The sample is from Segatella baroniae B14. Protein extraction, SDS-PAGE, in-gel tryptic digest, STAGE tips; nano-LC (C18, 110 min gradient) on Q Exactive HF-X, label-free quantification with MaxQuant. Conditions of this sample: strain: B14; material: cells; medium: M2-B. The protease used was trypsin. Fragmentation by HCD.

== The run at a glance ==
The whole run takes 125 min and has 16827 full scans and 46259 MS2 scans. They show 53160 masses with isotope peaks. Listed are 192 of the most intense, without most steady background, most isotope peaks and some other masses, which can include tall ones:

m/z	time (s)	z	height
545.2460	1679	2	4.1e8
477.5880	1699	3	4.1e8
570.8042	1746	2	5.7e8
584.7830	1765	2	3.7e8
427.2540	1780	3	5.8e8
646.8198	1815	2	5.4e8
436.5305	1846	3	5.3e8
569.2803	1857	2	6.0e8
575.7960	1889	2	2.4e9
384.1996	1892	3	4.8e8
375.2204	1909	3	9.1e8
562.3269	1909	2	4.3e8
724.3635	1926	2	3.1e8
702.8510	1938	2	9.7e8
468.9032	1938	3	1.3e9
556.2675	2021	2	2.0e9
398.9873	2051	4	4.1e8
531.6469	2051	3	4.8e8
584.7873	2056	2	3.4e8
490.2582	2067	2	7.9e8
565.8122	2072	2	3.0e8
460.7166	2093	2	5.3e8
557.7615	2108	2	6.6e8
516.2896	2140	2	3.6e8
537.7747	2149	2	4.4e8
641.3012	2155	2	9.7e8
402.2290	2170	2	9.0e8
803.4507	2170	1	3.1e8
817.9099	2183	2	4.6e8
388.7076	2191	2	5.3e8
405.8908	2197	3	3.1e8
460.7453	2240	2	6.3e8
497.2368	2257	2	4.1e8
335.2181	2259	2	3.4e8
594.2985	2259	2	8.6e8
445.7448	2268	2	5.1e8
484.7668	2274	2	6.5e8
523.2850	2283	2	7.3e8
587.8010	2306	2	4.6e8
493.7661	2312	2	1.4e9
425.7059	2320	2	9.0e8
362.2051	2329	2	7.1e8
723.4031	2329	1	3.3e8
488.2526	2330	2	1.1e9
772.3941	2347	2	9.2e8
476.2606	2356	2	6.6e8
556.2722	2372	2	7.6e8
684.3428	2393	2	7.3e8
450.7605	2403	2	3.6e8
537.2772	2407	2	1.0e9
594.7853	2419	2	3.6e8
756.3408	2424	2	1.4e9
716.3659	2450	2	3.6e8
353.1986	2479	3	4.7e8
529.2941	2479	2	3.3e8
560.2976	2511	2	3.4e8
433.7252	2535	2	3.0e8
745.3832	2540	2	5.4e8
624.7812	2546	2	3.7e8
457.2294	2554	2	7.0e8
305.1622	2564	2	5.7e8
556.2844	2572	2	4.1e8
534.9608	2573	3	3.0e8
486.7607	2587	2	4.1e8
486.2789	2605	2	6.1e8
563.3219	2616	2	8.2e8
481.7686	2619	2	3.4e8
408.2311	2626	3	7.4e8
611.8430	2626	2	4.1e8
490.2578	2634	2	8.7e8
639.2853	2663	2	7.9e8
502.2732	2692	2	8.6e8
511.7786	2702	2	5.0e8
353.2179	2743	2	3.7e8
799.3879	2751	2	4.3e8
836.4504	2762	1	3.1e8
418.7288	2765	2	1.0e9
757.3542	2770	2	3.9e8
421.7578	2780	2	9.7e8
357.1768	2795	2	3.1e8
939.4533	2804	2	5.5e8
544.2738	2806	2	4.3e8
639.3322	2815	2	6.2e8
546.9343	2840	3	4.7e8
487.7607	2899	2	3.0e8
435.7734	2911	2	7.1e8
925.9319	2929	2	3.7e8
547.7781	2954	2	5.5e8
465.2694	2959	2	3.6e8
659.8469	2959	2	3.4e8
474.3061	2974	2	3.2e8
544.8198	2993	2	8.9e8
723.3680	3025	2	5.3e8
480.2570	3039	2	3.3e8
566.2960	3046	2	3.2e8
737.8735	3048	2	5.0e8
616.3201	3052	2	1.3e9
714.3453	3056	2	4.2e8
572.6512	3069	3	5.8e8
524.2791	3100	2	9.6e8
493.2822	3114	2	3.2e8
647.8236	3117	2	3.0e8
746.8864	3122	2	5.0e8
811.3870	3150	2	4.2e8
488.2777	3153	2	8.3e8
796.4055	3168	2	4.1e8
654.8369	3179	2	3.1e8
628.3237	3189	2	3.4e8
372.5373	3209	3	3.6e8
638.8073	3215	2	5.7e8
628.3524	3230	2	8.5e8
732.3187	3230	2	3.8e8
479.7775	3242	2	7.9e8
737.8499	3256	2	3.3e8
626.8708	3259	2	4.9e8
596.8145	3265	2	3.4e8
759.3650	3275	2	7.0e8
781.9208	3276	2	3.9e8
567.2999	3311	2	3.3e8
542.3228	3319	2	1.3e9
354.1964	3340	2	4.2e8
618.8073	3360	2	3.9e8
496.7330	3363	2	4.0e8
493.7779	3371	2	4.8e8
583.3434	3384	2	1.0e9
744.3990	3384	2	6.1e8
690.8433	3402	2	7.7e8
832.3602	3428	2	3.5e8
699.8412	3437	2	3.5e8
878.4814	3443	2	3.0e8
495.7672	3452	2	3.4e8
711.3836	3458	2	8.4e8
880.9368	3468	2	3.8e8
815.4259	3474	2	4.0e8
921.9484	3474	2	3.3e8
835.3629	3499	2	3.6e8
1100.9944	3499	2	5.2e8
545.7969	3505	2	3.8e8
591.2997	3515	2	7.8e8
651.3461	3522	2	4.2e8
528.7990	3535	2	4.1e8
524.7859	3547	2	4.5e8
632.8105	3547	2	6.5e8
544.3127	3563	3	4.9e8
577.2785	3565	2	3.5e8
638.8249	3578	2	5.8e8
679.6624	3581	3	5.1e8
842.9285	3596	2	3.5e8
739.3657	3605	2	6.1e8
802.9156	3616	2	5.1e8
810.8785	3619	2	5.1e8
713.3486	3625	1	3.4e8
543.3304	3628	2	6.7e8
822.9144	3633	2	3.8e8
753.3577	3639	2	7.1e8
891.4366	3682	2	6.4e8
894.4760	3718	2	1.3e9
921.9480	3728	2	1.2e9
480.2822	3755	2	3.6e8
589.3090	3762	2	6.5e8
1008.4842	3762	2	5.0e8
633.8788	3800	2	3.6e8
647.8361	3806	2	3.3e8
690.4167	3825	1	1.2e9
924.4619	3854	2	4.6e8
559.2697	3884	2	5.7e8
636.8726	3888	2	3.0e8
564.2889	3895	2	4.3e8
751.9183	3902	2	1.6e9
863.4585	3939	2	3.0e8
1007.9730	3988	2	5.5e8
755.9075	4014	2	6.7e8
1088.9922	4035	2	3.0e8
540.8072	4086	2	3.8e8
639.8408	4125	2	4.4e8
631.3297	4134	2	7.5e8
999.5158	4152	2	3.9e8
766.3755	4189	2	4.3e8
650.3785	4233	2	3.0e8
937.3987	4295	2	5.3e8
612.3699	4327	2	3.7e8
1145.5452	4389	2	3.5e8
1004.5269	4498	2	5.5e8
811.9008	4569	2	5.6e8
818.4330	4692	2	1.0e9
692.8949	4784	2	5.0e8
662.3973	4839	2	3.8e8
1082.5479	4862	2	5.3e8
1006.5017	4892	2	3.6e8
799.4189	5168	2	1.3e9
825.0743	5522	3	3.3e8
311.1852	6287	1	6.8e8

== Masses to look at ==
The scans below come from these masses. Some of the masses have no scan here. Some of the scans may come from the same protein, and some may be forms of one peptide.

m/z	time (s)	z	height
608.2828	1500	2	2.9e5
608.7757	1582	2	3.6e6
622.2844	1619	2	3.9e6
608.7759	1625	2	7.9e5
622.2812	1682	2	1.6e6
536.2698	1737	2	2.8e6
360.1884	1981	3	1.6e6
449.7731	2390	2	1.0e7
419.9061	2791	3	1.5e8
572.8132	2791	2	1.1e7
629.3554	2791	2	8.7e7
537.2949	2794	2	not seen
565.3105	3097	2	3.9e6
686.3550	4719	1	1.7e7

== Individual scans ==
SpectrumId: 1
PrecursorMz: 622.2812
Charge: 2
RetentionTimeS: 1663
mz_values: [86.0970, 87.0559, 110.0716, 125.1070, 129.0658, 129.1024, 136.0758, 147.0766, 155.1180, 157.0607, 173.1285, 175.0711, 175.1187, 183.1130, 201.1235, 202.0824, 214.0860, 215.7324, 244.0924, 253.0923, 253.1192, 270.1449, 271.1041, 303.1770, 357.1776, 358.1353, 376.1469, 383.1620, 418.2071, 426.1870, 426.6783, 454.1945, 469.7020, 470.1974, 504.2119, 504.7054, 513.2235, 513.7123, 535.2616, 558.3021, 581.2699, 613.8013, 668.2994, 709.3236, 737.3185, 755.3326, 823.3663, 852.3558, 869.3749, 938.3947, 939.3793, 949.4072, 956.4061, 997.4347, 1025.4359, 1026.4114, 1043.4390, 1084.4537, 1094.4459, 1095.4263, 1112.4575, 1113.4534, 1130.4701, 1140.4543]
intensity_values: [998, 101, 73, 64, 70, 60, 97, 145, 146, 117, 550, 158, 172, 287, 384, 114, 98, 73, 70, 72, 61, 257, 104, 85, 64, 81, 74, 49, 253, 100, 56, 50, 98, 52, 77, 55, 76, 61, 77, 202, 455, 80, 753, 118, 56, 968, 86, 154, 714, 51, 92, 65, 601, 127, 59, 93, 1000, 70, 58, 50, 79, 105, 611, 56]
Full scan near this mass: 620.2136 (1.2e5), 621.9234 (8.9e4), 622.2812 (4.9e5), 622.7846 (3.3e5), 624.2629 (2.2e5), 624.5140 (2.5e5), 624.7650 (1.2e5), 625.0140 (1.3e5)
Putative IDs:
#1 LSSSNSSYS[Formyl]QR: good, 90%
Peak assignments: y9 (1043.4390), imm L/I (86.0970), y6 (755.3326), y5 (668.2994), y7 (869.3749), y10 (1130.4701), y8 (956.4061), a2 (173.1285), y4 (581.2699), b2 (201.1235), b2-H2O (183.1130), b3-H2O (270.1449), y3 (418.2071), y1 (175.1187), int SS (175.0711), y7-NH3 (852.3558), int SS-CO (147.0766), int SS-H2O (157.0607), int SN (202.0824), y10-NH3 (1113.4534), imm N (87.0559), y7-H2O^2 (426.1870), y8-H2O^2 (469.7020), imm Y (136.0758), y9-NH3 (1026.4114), y8-NH3 (939.3793), y2 (303.1770), y10-H2O (1112.4575), int SSSN (376.1469), int S[Formyl]Q (244.0924), b4-H2O (357.1776), y9-NH3^2 (513.7123), y9-H2O (1025.4359), y7-NH3^2 (426.6783), y6-H2O (737.3185), y8-NH3^2 (470.1974), y8-H2O (938.3947)

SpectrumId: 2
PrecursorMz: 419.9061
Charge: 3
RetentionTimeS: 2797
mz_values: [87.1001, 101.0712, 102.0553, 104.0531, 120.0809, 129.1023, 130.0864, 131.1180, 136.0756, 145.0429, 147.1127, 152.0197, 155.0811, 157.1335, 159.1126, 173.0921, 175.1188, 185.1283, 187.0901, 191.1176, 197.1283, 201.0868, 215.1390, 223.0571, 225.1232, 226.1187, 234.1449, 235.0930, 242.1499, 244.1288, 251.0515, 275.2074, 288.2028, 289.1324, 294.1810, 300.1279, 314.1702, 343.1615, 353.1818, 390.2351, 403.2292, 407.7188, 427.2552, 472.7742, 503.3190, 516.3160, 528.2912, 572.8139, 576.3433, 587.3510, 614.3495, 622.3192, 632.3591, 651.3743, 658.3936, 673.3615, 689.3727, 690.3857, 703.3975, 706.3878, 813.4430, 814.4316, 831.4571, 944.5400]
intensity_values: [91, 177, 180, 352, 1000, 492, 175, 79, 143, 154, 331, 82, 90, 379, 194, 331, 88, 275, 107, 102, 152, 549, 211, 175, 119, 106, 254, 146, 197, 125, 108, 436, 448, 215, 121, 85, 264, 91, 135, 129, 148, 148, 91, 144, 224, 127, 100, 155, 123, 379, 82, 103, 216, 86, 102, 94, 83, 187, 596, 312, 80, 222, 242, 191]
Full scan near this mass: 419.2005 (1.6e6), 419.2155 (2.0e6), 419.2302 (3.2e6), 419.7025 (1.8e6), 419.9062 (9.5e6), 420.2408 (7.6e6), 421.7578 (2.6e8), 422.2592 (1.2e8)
Putative IDs:
#1 IAELQAELDKK: firm, 99%
Peak assignments: y6 (703.3975), y1-H2O (129.1023), y2 (275.2074), a2 (157.1335), y1 (147.1127), b2 (185.1283), b3 (314.1702), y7 (831.4571), y4 (503.3190), y7-NH3 (814.4316), y5 (632.3591), y8 (944.5400), imm E (102.0553), imm Q (101.0712), y1-NH3 (130.0864), y10^2 (572.8139), y7-NH3^2 (407.7188), y8^2 (472.7742), y3 (390.2351), y9-H2O^2 (528.2912), b4 (427.2552), y5-H2O (614.3495), y7-H2O (813.4430)

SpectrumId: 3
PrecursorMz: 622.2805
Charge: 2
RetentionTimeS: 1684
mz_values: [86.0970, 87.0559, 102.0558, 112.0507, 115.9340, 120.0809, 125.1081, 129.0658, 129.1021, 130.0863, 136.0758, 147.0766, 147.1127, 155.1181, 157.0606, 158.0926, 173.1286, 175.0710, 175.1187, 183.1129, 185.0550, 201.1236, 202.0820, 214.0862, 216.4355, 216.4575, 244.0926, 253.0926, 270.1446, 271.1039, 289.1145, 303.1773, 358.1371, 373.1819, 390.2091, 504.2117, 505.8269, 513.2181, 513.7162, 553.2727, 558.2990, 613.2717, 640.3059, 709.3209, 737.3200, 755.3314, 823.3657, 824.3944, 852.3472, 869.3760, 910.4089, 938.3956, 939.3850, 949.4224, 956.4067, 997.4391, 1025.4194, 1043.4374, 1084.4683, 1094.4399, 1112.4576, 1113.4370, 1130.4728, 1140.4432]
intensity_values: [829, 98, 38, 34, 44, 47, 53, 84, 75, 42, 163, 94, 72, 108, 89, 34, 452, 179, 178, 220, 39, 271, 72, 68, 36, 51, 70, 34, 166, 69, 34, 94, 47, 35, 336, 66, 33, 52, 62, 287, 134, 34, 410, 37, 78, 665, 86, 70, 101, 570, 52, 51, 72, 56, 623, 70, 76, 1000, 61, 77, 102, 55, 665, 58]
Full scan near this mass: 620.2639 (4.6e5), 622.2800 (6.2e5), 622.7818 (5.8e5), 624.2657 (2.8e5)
The same precursor as scan 1 and at about the same time. A modification may sit on another residue here, which would move the fragments between the two sites. Shared peaks include scan 1's b2, y1, y2, y6, y7, y8, y9 and y10.
Putative IDs:
#1 LSSSNS[Formyl]SYSQR: good, 90%
Peak assignments: y9 (1043.4374), imm L/I (86.0970), y6 (755.3314), y10 (1130.4728), y8 (956.4067), y7 (869.3760), a2 (173.1286), y5 (640.3059), y3 (390.2091), y4 (553.2727), b2 (201.1236), b2-H2O (183.1129), int SS (175.0710), y1 (175.1187), b3-H2O (270.1446), imm Y (136.0758), y10-H2O (1112.4576), y7-NH3 (852.3472), imm N (87.0559), int SS-CO (147.0766), y2 (303.1773), int SS-H2O (157.0606), y6-H2O (737.3200), y9-H2O (1025.4194), int SN (202.0820), y8-NH3 (939.3850), int SSN-H2O (271.1039), y9-H2O^2 13C (513.7162), y10-NH3 (1113.4370), y9-H2O^2 (513.2181), y8-H2O (938.3956), y3-NH3 (373.1819), int SSN (289.1145), precursor-H2O^2 (613.2717), y1-NH3 (158.0926)

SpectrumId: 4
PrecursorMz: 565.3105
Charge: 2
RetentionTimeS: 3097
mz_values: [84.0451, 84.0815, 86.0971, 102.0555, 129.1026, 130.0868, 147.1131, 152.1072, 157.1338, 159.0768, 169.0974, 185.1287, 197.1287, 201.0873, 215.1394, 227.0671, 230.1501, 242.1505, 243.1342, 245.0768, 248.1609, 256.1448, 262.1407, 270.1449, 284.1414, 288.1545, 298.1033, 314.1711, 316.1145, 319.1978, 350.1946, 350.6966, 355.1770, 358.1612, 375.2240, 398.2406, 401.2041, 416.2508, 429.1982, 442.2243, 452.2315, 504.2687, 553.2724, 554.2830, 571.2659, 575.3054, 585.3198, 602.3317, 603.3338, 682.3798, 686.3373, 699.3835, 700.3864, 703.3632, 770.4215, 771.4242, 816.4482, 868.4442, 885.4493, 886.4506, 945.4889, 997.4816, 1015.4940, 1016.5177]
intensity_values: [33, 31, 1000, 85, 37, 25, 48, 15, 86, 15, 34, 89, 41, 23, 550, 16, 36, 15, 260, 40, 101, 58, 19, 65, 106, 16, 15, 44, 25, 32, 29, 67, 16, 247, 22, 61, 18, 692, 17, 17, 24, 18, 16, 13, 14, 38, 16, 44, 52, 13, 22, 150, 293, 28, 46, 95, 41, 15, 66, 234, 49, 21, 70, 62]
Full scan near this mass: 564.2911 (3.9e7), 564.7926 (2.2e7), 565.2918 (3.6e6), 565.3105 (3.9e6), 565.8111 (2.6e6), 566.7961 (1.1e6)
Against scan 2, this peptide measures about 128.09 Da lighter. The peaks in common include scan 2's b2, b3 and y1. Shifted by that mass: scan 2's y3 to 262.1407 (y2 here), y4 to 375.2240 (y3 here), y5 to 504.2687 (y4 here), y6 to 575.3054 (y5 here), y7 to 703.3632 (y6 here).
Putative IDs:
#1 IAELQAELDK: firm, 99%
Peak assignments: imm L/I (86.0971), b2 (185.1287), a2 (157.1338), imm E (102.0555), y9 (1016.5177), y8 (945.4889), y1 (147.1131), b3 (314.1711), y7 (816.4482), y5 (575.3054), y1-H2O (129.1026), imm E-H2O (84.0451), imm K-NH3 (84.0815), y6 (703.3632), y1-NH3 (130.0868), y3 (375.2240), y6-NH3 (686.3373), y2 (262.1407), y4 (504.2687), y5^2 (288.1545)
Apparently also in the isolation window: LEDAPWPATK, charge 2, m/z 564.29; its peaks: b2 (243.1342), y2 (248.1609), y3 (319.1978), b3 (358.1612), y4 (416.2508), b4 (429.1982), y5 (602.3317), y6 (699.3835), y7 (770.4215), y8 (885.4493)

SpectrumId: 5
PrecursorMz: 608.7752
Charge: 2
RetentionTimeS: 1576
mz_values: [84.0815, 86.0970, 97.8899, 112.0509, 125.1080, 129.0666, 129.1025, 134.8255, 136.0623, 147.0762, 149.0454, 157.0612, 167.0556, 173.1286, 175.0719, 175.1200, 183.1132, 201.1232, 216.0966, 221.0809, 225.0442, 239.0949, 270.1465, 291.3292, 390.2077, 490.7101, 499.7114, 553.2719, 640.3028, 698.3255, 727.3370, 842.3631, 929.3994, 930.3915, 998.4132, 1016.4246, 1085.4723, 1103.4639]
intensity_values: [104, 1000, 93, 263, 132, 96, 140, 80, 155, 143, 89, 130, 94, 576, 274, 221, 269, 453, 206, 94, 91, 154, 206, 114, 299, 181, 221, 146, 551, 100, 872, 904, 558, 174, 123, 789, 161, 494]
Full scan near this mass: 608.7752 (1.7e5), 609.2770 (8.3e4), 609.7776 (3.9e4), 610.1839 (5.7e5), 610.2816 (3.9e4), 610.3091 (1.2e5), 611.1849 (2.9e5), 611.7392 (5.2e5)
Against scan 3, the neutral mass is about 27.01 Da lighter. Shared peaks include that scan's b2, y1, y3, y4 and y5. Moved by the same mass: that scan's y7 to 842.3631, y8 to 929.3994, y9 to 1016.4246, y10 to 1103.4639.
Putative IDs:
#1 LSSSN[Deamidated]SSYSQR: firm, 99%
Peak assignments: imm L/I (86.0970), y7 (842.3631), y6 (727.3370), y9 (1016.4246), a2 (173.1286), y8 (929.3994), y5 (640.3028), y10 (1103.4639), b2 (201.1232), y3 (390.2077), int SS (175.0719), b2-H2O (183.1132), y1 (175.1200), y9-H2O^2 (499.7114), b3-H2O (270.1465), int SQ (216.0966), y4 (553.2719), int SS-CO (147.0762), int SS-H2O (157.0612), y9-H2O (998.4132)

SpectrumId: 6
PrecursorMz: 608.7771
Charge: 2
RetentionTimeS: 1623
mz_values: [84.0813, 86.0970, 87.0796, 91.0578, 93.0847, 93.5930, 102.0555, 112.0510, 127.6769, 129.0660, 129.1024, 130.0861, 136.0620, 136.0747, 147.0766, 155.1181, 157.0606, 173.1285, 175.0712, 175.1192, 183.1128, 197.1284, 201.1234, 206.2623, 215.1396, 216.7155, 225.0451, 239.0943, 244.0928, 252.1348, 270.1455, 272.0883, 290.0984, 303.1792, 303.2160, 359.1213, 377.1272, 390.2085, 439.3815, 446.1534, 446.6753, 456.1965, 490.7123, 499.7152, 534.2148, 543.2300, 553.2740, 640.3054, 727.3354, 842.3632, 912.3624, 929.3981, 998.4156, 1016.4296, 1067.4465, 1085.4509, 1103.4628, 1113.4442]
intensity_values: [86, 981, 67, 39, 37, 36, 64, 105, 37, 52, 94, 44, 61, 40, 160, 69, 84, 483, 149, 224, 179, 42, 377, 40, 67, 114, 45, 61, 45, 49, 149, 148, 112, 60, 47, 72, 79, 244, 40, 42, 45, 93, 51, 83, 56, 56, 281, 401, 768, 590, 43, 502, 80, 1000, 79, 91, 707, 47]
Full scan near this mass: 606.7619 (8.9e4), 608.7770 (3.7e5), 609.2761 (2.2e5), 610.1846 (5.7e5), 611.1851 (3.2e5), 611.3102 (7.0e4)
The same precursor as scan 5. The peaks in common include that scan's y3, y4, y5, y6, y7, y8, y9 and y10.
Putative IDs:
#1 LSSSN[Deamidated]SSYSQR: firm, 99%
Peak assignments: y9 (1016.4296), imm L/I (86.0970), y6 (727.3354), y10 (1103.4628), y7 (842.3632), y8 (929.3981), a2 (173.1285), y5 (640.3054), b2 (201.1234), y4 (553.2740), y3 (390.2085), y1 (175.1192), b2-H2O (183.1128), int SS-CO (147.0766), b3-H2O (270.1455), int SS (175.0712), int SSN[Deamidated]-H2O (272.0883), int SSN[Deamidated] (290.0984), y8-H2O^2 (456.1965), y10-H2O (1085.4509), int SS-H2O (157.0606), y9-H2O^2 (499.7152), y9-H2O (998.4156), y2 (303.1792), y10-H2O^2 (543.2300), y8-NH3 (912.3624), imm Y (136.0747)

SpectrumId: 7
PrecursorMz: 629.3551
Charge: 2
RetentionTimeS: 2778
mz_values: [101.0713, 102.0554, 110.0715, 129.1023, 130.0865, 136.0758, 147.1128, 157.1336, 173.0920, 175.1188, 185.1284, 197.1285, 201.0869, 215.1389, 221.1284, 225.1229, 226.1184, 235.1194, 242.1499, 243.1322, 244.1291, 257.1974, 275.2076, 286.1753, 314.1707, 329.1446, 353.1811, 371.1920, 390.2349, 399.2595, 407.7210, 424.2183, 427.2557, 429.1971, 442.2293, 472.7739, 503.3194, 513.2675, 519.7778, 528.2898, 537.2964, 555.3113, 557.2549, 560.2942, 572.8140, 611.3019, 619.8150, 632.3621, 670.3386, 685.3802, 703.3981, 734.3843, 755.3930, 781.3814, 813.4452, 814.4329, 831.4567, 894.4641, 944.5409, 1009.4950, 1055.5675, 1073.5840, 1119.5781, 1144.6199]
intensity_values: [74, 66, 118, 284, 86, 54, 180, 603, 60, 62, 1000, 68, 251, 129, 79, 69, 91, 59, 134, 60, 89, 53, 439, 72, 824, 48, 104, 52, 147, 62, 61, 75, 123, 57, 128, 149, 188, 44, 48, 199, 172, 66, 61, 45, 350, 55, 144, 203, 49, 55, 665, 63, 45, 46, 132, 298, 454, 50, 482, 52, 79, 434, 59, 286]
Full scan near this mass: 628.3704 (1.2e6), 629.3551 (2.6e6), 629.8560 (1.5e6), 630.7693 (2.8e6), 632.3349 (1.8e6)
The same neutral mass as scan 2, in a different charge state and at about the same time. Recurring here: that scan's y3, y4, y5, y6, y7, y8, y8^2 and y10^2.
Putative IDs:
#1 IAELQAELDKK: firm, 99%
Peak assignments: b2 (185.1284), b3 (314.1707), y6 (703.3981), a2 (157.1336), y8 (944.5409), y7 (831.4567), y2 (275.2076), y9 (1073.5840), y10^2 (572.8140), y7-NH3 (814.4329), y10 (1144.6199), y1-H2O (129.1023), int AE (201.0869), y5 (632.3621), y9-H2O^2 (528.2898), y4 (503.3194), y1 (147.1128), y9^2 (537.2964), y8^2 (472.7739), y3 (390.2349), int LQ (242.1499), y7-H2O (813.4452), int EL-CO (215.1389), int AELQ (442.2293), b4 (427.2557), int ELQ-H2O (353.1811), int DK (244.1291), y1-NH3 (130.0865), y9-H2O (1055.5675), imm Q (101.0713), a3 (286.1753), int EL-H2O (225.1229), imm E (102.0554), b5 (555.3113), a4 (399.2595), y7-NH3^2 (407.7210), int AE-CO (173.0920), int EL (243.1322), int AELD (429.1971), y2-H2O (257.1974), int ELQ (371.1920), int QAE (329.1446), b7 (755.3930)

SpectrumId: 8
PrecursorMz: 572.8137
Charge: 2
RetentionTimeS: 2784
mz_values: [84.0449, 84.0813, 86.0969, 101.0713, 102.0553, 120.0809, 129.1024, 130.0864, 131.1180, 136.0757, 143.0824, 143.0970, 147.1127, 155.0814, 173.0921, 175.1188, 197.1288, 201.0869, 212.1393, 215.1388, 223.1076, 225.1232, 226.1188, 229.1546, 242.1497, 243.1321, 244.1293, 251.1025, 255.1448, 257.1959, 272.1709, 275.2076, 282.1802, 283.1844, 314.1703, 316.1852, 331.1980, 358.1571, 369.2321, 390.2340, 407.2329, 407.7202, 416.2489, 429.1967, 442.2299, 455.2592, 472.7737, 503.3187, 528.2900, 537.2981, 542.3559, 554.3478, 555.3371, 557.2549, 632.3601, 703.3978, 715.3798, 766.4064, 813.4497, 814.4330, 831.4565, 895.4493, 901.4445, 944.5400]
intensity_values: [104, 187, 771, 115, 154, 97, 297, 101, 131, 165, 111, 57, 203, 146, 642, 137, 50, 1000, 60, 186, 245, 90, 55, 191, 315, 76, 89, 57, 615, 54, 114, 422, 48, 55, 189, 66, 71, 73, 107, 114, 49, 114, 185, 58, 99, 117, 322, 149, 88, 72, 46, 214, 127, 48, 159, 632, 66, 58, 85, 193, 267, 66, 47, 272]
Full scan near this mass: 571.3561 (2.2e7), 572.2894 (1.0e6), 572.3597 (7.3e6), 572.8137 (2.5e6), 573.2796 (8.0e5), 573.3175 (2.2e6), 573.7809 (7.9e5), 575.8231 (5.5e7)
Relative to scan 7, the neutral mass is about 113.08 Da lighter. The two peak together, so the shorter may have broken off the longer in the ion source. Recurring here: that scan's y3, y4, y5, y6, y7, y8, y8^2 and y9^2. Moved by the same mass: scan 7's b3 to 201.0869 (b2 here), b4 to 314.1703 (b3 here), b5 to 442.2299 (b4 here).
Putative IDs:
#1 AELQAELDKK: firm, 99%
Peak assignments: b2 (201.0869), imm L/I (86.0969), a2 (173.0921), y6 (703.3978), y2 (275.2076), y8^2 (472.7737), int LQ (242.1497), y1-H2O (129.1024), y8 (944.5400), y7 (831.4565), y1 (147.1127), y7-NH3 (814.4330), b3 (314.1703), imm K-NH3 (84.0813), int EL-CO (215.1388), y5 (632.3601), imm E (102.0553), y4 (503.3187), imm Q (101.0713), y3 (390.2340), y7-NH3^2 (407.7202), imm E-H2O (84.0449), y1-NH3 (130.0864), b4 (442.2299), int EL-H2O (225.1232), int DK (244.1293), y9-H2O^2 (528.2900), y7-H2O (813.4497), int EL (243.1321), y9^2 (537.2981), int AELD (429.1967), y2-H2O (257.1959)

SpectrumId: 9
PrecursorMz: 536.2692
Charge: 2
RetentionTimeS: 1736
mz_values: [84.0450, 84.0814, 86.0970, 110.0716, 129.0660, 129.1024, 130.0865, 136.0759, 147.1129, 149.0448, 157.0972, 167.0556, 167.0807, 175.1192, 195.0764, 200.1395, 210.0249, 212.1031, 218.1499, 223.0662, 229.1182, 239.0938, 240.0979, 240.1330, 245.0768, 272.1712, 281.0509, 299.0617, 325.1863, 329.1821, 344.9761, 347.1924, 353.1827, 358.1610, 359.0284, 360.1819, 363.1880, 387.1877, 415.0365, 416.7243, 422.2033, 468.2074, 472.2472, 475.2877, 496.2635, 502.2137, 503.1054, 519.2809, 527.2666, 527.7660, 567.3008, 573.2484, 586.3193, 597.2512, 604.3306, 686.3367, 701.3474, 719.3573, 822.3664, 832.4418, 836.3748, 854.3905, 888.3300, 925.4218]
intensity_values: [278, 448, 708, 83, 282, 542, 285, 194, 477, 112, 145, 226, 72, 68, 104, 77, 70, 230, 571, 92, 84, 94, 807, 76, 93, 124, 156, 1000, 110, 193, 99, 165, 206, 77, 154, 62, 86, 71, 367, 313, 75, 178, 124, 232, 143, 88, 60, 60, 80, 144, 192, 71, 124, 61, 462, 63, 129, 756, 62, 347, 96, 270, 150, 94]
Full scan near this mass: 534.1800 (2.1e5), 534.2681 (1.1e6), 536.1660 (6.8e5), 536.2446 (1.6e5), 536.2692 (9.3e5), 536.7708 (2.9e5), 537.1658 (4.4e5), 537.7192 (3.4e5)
Putative IDs:
#1 [Gln->pyro-Glu]-QQLDEKEAK: firm, 99%
Peak assignments: b2 (240.0979), y6 (719.3573), imm L/I (86.0970), y2 (218.1499), y1-H2O (129.1024), y1 (147.1129), y5 (604.3306), imm K-NH3 (84.0814), y7 (832.4418), y7^2 (416.7243), y1-NH3 (130.0865), a1 (84.0450), b7 (854.3905), y4 (475.2877), a2 (212.1031), b3 (353.1827), y3-H2O (329.1821), b4 (468.2074), y3 (347.1924), y6-H2O (701.3474), y5-H2O (586.3193), a3 (325.1863), b7-H2O (836.3748), b8 (925.4218), int DE (245.0768), int DEKE (502.2137), int LD (229.1182), precursor-H2O^2 (527.2666), y2-H2O (200.1395), int LDE (358.1610), int EKE (387.1877), y6^2 (360.1819), b5 (597.2512)

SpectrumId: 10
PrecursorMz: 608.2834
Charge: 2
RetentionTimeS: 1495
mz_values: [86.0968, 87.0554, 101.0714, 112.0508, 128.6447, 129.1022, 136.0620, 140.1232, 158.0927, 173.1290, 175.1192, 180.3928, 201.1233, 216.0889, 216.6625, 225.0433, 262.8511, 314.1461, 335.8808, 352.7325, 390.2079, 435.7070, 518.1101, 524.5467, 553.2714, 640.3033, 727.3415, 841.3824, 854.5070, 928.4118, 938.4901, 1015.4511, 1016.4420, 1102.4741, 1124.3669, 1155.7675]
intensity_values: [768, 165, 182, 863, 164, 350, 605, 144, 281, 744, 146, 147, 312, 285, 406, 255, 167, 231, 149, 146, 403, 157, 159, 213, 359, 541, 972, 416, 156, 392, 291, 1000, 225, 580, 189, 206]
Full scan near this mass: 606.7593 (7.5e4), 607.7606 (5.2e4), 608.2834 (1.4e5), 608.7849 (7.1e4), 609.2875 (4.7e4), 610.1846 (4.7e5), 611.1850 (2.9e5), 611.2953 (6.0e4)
Against scan 5, this peptide measures about 0.98 Da lighter. Recurring here: that scan's b2, y1, y3, y4, y5 and y6. Shifted by that mass: scan 5's y7 to 841.3824, y8 to 928.4118, y9 to 1015.4511, y10 to 1102.4741.
Putative IDs:
#1 LSSSNSSYSQR: firm, 99%
Peak assignments: y9 (1015.4511), y6 (727.3415), imm L/I (86.0968), a2 (173.1290), y10 (1102.4741), y5 (640.3033), y7 (841.3824), y3 (390.2079), y8 (928.4118), y4 (553.2714), b2 (201.1233), y1-NH3 (158.0927), imm Q (101.0714), imm N (87.0554), y1 (175.1192)

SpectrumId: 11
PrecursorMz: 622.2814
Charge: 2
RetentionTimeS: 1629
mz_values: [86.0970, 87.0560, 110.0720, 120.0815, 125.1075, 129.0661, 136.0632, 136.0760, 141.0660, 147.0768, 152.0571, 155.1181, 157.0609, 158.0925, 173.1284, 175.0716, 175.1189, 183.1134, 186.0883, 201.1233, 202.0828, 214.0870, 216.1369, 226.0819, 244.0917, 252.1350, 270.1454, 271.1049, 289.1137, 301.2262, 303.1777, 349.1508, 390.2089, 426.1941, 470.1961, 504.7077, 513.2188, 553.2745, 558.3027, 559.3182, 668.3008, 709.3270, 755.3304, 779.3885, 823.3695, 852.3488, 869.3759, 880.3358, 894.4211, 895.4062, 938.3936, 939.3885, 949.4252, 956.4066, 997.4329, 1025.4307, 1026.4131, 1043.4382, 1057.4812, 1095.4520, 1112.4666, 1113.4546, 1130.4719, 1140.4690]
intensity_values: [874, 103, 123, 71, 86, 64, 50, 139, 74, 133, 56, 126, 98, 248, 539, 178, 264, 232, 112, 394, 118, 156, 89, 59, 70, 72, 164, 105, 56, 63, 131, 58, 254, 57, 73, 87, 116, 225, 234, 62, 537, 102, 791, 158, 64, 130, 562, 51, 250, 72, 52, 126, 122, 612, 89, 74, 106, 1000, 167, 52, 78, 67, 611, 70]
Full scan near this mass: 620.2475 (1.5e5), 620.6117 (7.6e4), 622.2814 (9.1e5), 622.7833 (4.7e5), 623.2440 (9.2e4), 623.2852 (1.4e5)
The same precursor as scan 1. A modification may sit on another residue here, which would move the fragments between the two sites. The peaks in common include that scan's y1, y2, y5, y6, y7, y8, y9 and y10.
Putative IDs:
#1 LSSSNSS[Formyl]YSQR: good, 90%
Peak assignments: y9 (1043.4382), imm L/I (86.0970), y6 (755.3304), y8 (956.4066), y10 (1130.4719), y7 (869.3759), a2 (173.1284), y5 (668.3008), b2 (201.1233), y1 (175.1189), y3 (390.2089), y1-NH3 (158.0925), b2-H2O (183.1134), y4 (553.2745), int SS (175.0716), b3-H2O (270.1454), imm Y (136.0760), int SS-CO (147.0768), y2 (303.1777), y7-NH3 (852.3488), y8-NH3 (939.3885), int SN (202.0828), y9-H2O^2 (513.2188), y9-NH3 (1026.4131), int SSN-H2O (271.1049), imm N (87.0560), int SS-H2O (157.0609), y10-H2O (1112.4666), y9-H2O (1025.4307), y8-NH3^2 (470.1961), int SSN (289.1137), y8-H2O (938.3936)

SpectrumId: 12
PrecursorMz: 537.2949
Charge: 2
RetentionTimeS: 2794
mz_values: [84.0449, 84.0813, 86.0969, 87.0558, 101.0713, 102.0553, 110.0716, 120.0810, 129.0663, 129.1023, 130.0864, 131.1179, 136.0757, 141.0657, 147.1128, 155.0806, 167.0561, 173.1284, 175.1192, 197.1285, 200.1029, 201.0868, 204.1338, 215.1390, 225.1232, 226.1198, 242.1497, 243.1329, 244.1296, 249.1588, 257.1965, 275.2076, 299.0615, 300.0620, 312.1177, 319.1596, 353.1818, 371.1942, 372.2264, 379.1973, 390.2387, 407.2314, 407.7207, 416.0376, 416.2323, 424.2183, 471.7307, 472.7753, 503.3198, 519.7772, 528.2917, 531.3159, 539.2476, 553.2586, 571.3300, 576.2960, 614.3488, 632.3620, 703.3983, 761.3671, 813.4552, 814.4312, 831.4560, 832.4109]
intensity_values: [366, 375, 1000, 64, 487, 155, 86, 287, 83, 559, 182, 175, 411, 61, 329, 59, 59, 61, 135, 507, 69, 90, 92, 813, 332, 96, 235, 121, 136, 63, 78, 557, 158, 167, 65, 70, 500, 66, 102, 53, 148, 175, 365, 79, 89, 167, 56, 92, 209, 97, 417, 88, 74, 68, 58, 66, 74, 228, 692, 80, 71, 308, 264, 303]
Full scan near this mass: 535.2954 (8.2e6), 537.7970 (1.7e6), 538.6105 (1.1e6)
Compared with scan 8, this peptide measures about 71.04 Da lighter. Shared peaks include that scan's y1, y2, y3, y4, y5, y6, y7 and y8^2. Shifted by that mass: that scan's b3 to 243.1329 (b2 here), b4 to 371.1942 (b3 here).
Putative IDs:
#1 ELQAELDKK: firm, 99%
Peak assignments: imm L/I (86.0969), a2 (215.1390), y6 (703.3983), y1-H2O (129.1023), y2 (275.2076), b3-H2O (353.1818), imm Q (101.0713), precursor-H2O^2 (528.2917), imm K-NH3 (84.0813), imm E-H2O (84.0449), y7-NH3^2 (407.7207), b2-H2O (225.1232), y1 (147.1128), y7-NH3 (814.4312), y7 (831.4560), int LQ (242.1497), y5 (632.3620), y4 (503.3198), y1-NH3 (130.0864), y7-H2O^2 (407.2314), b4-H2O (424.2183), a1 (102.0553), y3 (390.2387), int DK (244.1296), b2 (243.1329), y3-H2O (372.2264), y8^2 (472.7753), int AE (201.0868), y7^2 (416.2323), y2-H2O (257.1965), y5-H2O (614.3488), y7-H2O (813.4552), int QA (200.1029), b5-H2O (553.2586), b3 (371.1942)

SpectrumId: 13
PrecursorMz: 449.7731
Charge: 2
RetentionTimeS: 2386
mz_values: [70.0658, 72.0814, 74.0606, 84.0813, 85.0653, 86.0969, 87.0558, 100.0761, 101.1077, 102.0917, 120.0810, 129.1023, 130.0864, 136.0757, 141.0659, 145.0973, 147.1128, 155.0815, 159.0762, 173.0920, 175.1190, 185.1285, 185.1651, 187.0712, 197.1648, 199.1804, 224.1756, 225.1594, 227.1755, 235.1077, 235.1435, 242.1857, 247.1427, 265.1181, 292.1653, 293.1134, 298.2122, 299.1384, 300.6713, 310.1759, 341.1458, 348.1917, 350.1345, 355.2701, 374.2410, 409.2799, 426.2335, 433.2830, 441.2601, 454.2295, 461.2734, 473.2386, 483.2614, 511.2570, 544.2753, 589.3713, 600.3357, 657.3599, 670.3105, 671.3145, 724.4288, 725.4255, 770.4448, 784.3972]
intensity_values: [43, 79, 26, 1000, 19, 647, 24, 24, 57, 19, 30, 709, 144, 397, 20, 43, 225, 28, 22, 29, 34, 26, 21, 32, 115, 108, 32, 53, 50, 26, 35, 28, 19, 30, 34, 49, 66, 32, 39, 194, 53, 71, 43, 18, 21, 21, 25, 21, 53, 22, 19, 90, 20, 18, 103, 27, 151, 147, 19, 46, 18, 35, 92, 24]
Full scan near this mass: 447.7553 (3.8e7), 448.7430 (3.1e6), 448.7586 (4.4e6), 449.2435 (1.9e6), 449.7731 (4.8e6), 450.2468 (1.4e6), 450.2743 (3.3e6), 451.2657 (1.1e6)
Putative IDs:
#1 KLIAYYK: firm, 99%
Peak assignments: imm K-NH3 (84.0813), y1-H2O (129.1023), imm L/I (86.0969), imm Y (136.0757), y1 (147.1128), y2 (310.1759), y5 (657.3599), y1-NH3 (130.0864), int LI-CO (199.1804), y4 (544.2753), y6 (770.4448), y3 (473.2386), int IAY (348.1917), int LIA (298.2122), a1 (101.1077), precursor-NH3^2 (441.2601), b2-NH3 (225.1594), int LI (227.1755), y2-H2O (292.1653), b2-H2O (224.1756), b2 (242.1857), b5 (589.3713), int AY (235.1077), int IA (185.1285), b4-NH3 (409.2799), int LIAY (461.2734), int IAYY (511.2570), b3 (355.2701)

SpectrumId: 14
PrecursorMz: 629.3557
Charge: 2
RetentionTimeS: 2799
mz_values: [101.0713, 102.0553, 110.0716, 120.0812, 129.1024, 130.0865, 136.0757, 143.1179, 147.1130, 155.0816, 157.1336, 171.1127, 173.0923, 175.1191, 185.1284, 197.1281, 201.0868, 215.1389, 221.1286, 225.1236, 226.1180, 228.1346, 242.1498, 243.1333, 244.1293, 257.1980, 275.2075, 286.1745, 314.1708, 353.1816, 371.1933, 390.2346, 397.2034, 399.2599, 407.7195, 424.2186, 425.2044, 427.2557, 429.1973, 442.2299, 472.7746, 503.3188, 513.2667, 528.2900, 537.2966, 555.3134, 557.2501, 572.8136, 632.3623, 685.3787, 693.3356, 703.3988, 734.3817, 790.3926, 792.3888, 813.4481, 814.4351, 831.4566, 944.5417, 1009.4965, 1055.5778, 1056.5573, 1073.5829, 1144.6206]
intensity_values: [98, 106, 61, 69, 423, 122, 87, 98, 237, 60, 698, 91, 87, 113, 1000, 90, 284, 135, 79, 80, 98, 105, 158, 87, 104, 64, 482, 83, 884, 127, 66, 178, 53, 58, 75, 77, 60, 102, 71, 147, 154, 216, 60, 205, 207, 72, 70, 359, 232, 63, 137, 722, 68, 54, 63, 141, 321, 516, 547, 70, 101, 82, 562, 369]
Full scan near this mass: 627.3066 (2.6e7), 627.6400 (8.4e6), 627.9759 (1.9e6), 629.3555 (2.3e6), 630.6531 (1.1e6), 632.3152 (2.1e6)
The same neutral mass as scan 2, at another charge and at about the same time. Shared peaks include scan 2's y3, y4, y5, y6, y7, y8, y8^2 and y10^2.
Putative IDs:
#1 IAELQAELDKK: firm, 99%
Peak assignments: b2 (185.1284), b3 (314.1708), y6 (703.3988), a2 (157.1336), y9 (1073.5829), y8 (944.5417), y7 (831.4566), y2 (275.2075), y1-H2O (129.1024), y10 (1144.6206), y10^2 (572.8136), y7-NH3 (814.4351), int AE (201.0868), y1 (147.1130), y5 (632.3623), y4 (503.3188), y9^2 (537.2966), y9-H2O^2 (528.2900), y3 (390.2346), int LQ (242.1498), y8^2 (472.7746), int AELQ (442.2299), y7-H2O (813.4481), int EL-CO (215.1389), int ELQ-H2O (353.1816), y1-NH3 (130.0865), imm E (102.0553), int DK (244.1293), b4 (427.2557), y9-H2O (1055.5778), imm Q (101.0713), int AE-CO (173.0923), int EL (243.1333), a3 (286.1745), y9-NH3 (1056.5573), int EL-H2O (225.1236), y7-NH3^2 (407.7195), b5 (555.3134), int AELD (429.1973), int ELQ (371.1933), y2-H2O (257.1980), a4 (399.2599)

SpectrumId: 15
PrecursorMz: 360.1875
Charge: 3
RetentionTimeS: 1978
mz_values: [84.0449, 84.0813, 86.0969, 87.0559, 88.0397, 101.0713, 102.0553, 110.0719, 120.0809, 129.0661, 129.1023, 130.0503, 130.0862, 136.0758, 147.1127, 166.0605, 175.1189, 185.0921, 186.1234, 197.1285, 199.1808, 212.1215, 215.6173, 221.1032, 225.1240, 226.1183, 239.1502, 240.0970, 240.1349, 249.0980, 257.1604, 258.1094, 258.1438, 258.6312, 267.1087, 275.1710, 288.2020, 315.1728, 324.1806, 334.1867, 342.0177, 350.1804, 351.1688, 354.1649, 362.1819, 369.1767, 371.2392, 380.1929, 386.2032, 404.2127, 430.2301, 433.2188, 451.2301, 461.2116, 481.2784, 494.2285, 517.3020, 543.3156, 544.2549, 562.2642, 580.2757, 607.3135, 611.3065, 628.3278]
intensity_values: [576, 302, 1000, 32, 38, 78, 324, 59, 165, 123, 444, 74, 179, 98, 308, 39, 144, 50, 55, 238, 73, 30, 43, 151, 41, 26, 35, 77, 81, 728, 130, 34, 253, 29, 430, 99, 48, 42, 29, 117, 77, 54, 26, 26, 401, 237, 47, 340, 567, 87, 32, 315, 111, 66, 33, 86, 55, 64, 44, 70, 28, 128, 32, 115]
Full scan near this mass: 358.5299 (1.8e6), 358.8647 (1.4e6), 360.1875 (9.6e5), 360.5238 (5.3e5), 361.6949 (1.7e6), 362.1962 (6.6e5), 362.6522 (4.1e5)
Putative IDs:
#1 EHIAE[Dehydrated]LEQK: fair, 75%
#2 EHIAELE[Dehydrated]QK: speculative, 15%
The fragments leave the site open.
Peak assignments (first sequence): imm L/I (86.0969), b2-H2O (249.0980), imm E-H2O (84.0449), y3-H2O (386.2032), y1-H2O (129.1023), b2 (267.1087), b3-H2O (362.1819), b3 (380.1929), a1 (102.0553), b4-H2O (433.2188), y1 (147.1127), imm K-NH3 (84.0813), y2-NH3 (258.1438), int E[Dehydrated]L-CO (197.1285), y1-NH3 (130.0862), y2-H2O (257.1604), y5 (628.3278), b4 (451.2301), y2 (275.1710), y3 (404.2127), imm Q (101.0713), int EQ-H2O (240.0970), b5 (562.2642), imm H (110.0719), y4 (517.3020), b5-H2O (544.2549), int E[Dehydrated]L (225.1240), int EQ (258.1094), y5-NH3 (611.3065), int E[Dehydrated]LE (354.1649), b4^2 (226.1183)

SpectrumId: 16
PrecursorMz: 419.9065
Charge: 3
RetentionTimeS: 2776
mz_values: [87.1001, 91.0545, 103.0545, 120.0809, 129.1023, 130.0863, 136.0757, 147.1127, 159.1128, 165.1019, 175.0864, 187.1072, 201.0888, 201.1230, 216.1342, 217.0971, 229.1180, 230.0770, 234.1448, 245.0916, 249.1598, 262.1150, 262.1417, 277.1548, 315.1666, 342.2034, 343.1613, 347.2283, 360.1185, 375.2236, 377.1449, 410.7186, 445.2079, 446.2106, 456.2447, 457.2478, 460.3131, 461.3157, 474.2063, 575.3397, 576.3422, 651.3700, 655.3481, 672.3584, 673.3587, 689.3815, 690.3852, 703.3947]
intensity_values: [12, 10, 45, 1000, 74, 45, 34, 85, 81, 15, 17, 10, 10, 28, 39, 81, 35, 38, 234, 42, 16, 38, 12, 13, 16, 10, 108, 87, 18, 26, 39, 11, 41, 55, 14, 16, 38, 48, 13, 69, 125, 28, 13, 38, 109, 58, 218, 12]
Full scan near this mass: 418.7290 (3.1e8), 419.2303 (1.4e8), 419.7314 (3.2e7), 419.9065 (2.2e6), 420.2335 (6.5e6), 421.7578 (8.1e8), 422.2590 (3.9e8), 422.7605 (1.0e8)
Putative IDs:
#1 IAELQAELDKK: tentative, 60%
#2 VADGVLIAVDASK: speculative, 20%
#3 something unlisted: speculative, 20%
The evidence is split between these peptides.
Peak assignments (first sequence): y1 (147.1127), y1-H2O (129.1023), y1-NH3 (130.0863), y6 (703.3947), y3-NH3^2 (187.1072)
Apparently also in the isolation window: FNDLISK, charge 2, m/z 418.73; its peaks: y2 (234.1448), y3 (347.2283), b3 (377.1449), y4 (460.3131), y5 (575.3397), y6 (689.3815)

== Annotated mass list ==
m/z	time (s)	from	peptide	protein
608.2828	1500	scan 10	LSSSNSSYSQR	Putative lipoprotein (D8DTR5)
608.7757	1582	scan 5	LSSSN[Deamidated]SSYSQR	Putative lipoprotein (D8DTR5)
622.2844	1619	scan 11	LSSSNSS[Formyl]YSQR	Putative lipoprotein (D8DTR5)
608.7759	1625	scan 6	LSSSN[Deamidated]SSYSQR	Putative lipoprotein (D8DTR5)
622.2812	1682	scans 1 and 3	LSSSNS[Formyl]SYSQR	Putative lipoprotein (D8DTR5)
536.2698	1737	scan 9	[Gln->pyro-Glu]-QQLDEKEAK	Putative lipoprotein (D8DTR5)
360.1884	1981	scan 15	EHIAE[Dehydrated]LEQK (site uncertain)	Putative lipoprotein (D8DTR5)
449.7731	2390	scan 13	KLIAYYK	Putative lipoprotein (D8DTR5)
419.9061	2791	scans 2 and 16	IAELQAELDKK	Putative lipoprotein (D8DTR5)
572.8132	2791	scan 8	AELQAELDKK	Putative lipoprotein (D8DTR5)
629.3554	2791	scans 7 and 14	IAELQAELDKK	Putative lipoprotein (D8DTR5)
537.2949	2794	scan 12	ELQAELDKK	Putative lipoprotein (D8DTR5)
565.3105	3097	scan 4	IAELQAELDK	Putative lipoprotein (D8DTR5)
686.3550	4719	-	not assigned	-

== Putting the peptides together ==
- Scans 1, 2, 3, 4, 5, 6, 7, 8, 9, 10, 11, 12, 13, 14 and 15: 8 peptides of Putative lipoprotein (PBR_1499, D8DTR5, Segatella baroniae). These scans cover residues 104-123 and 126-152 of its 290 residues. Scan 16 may belong here too.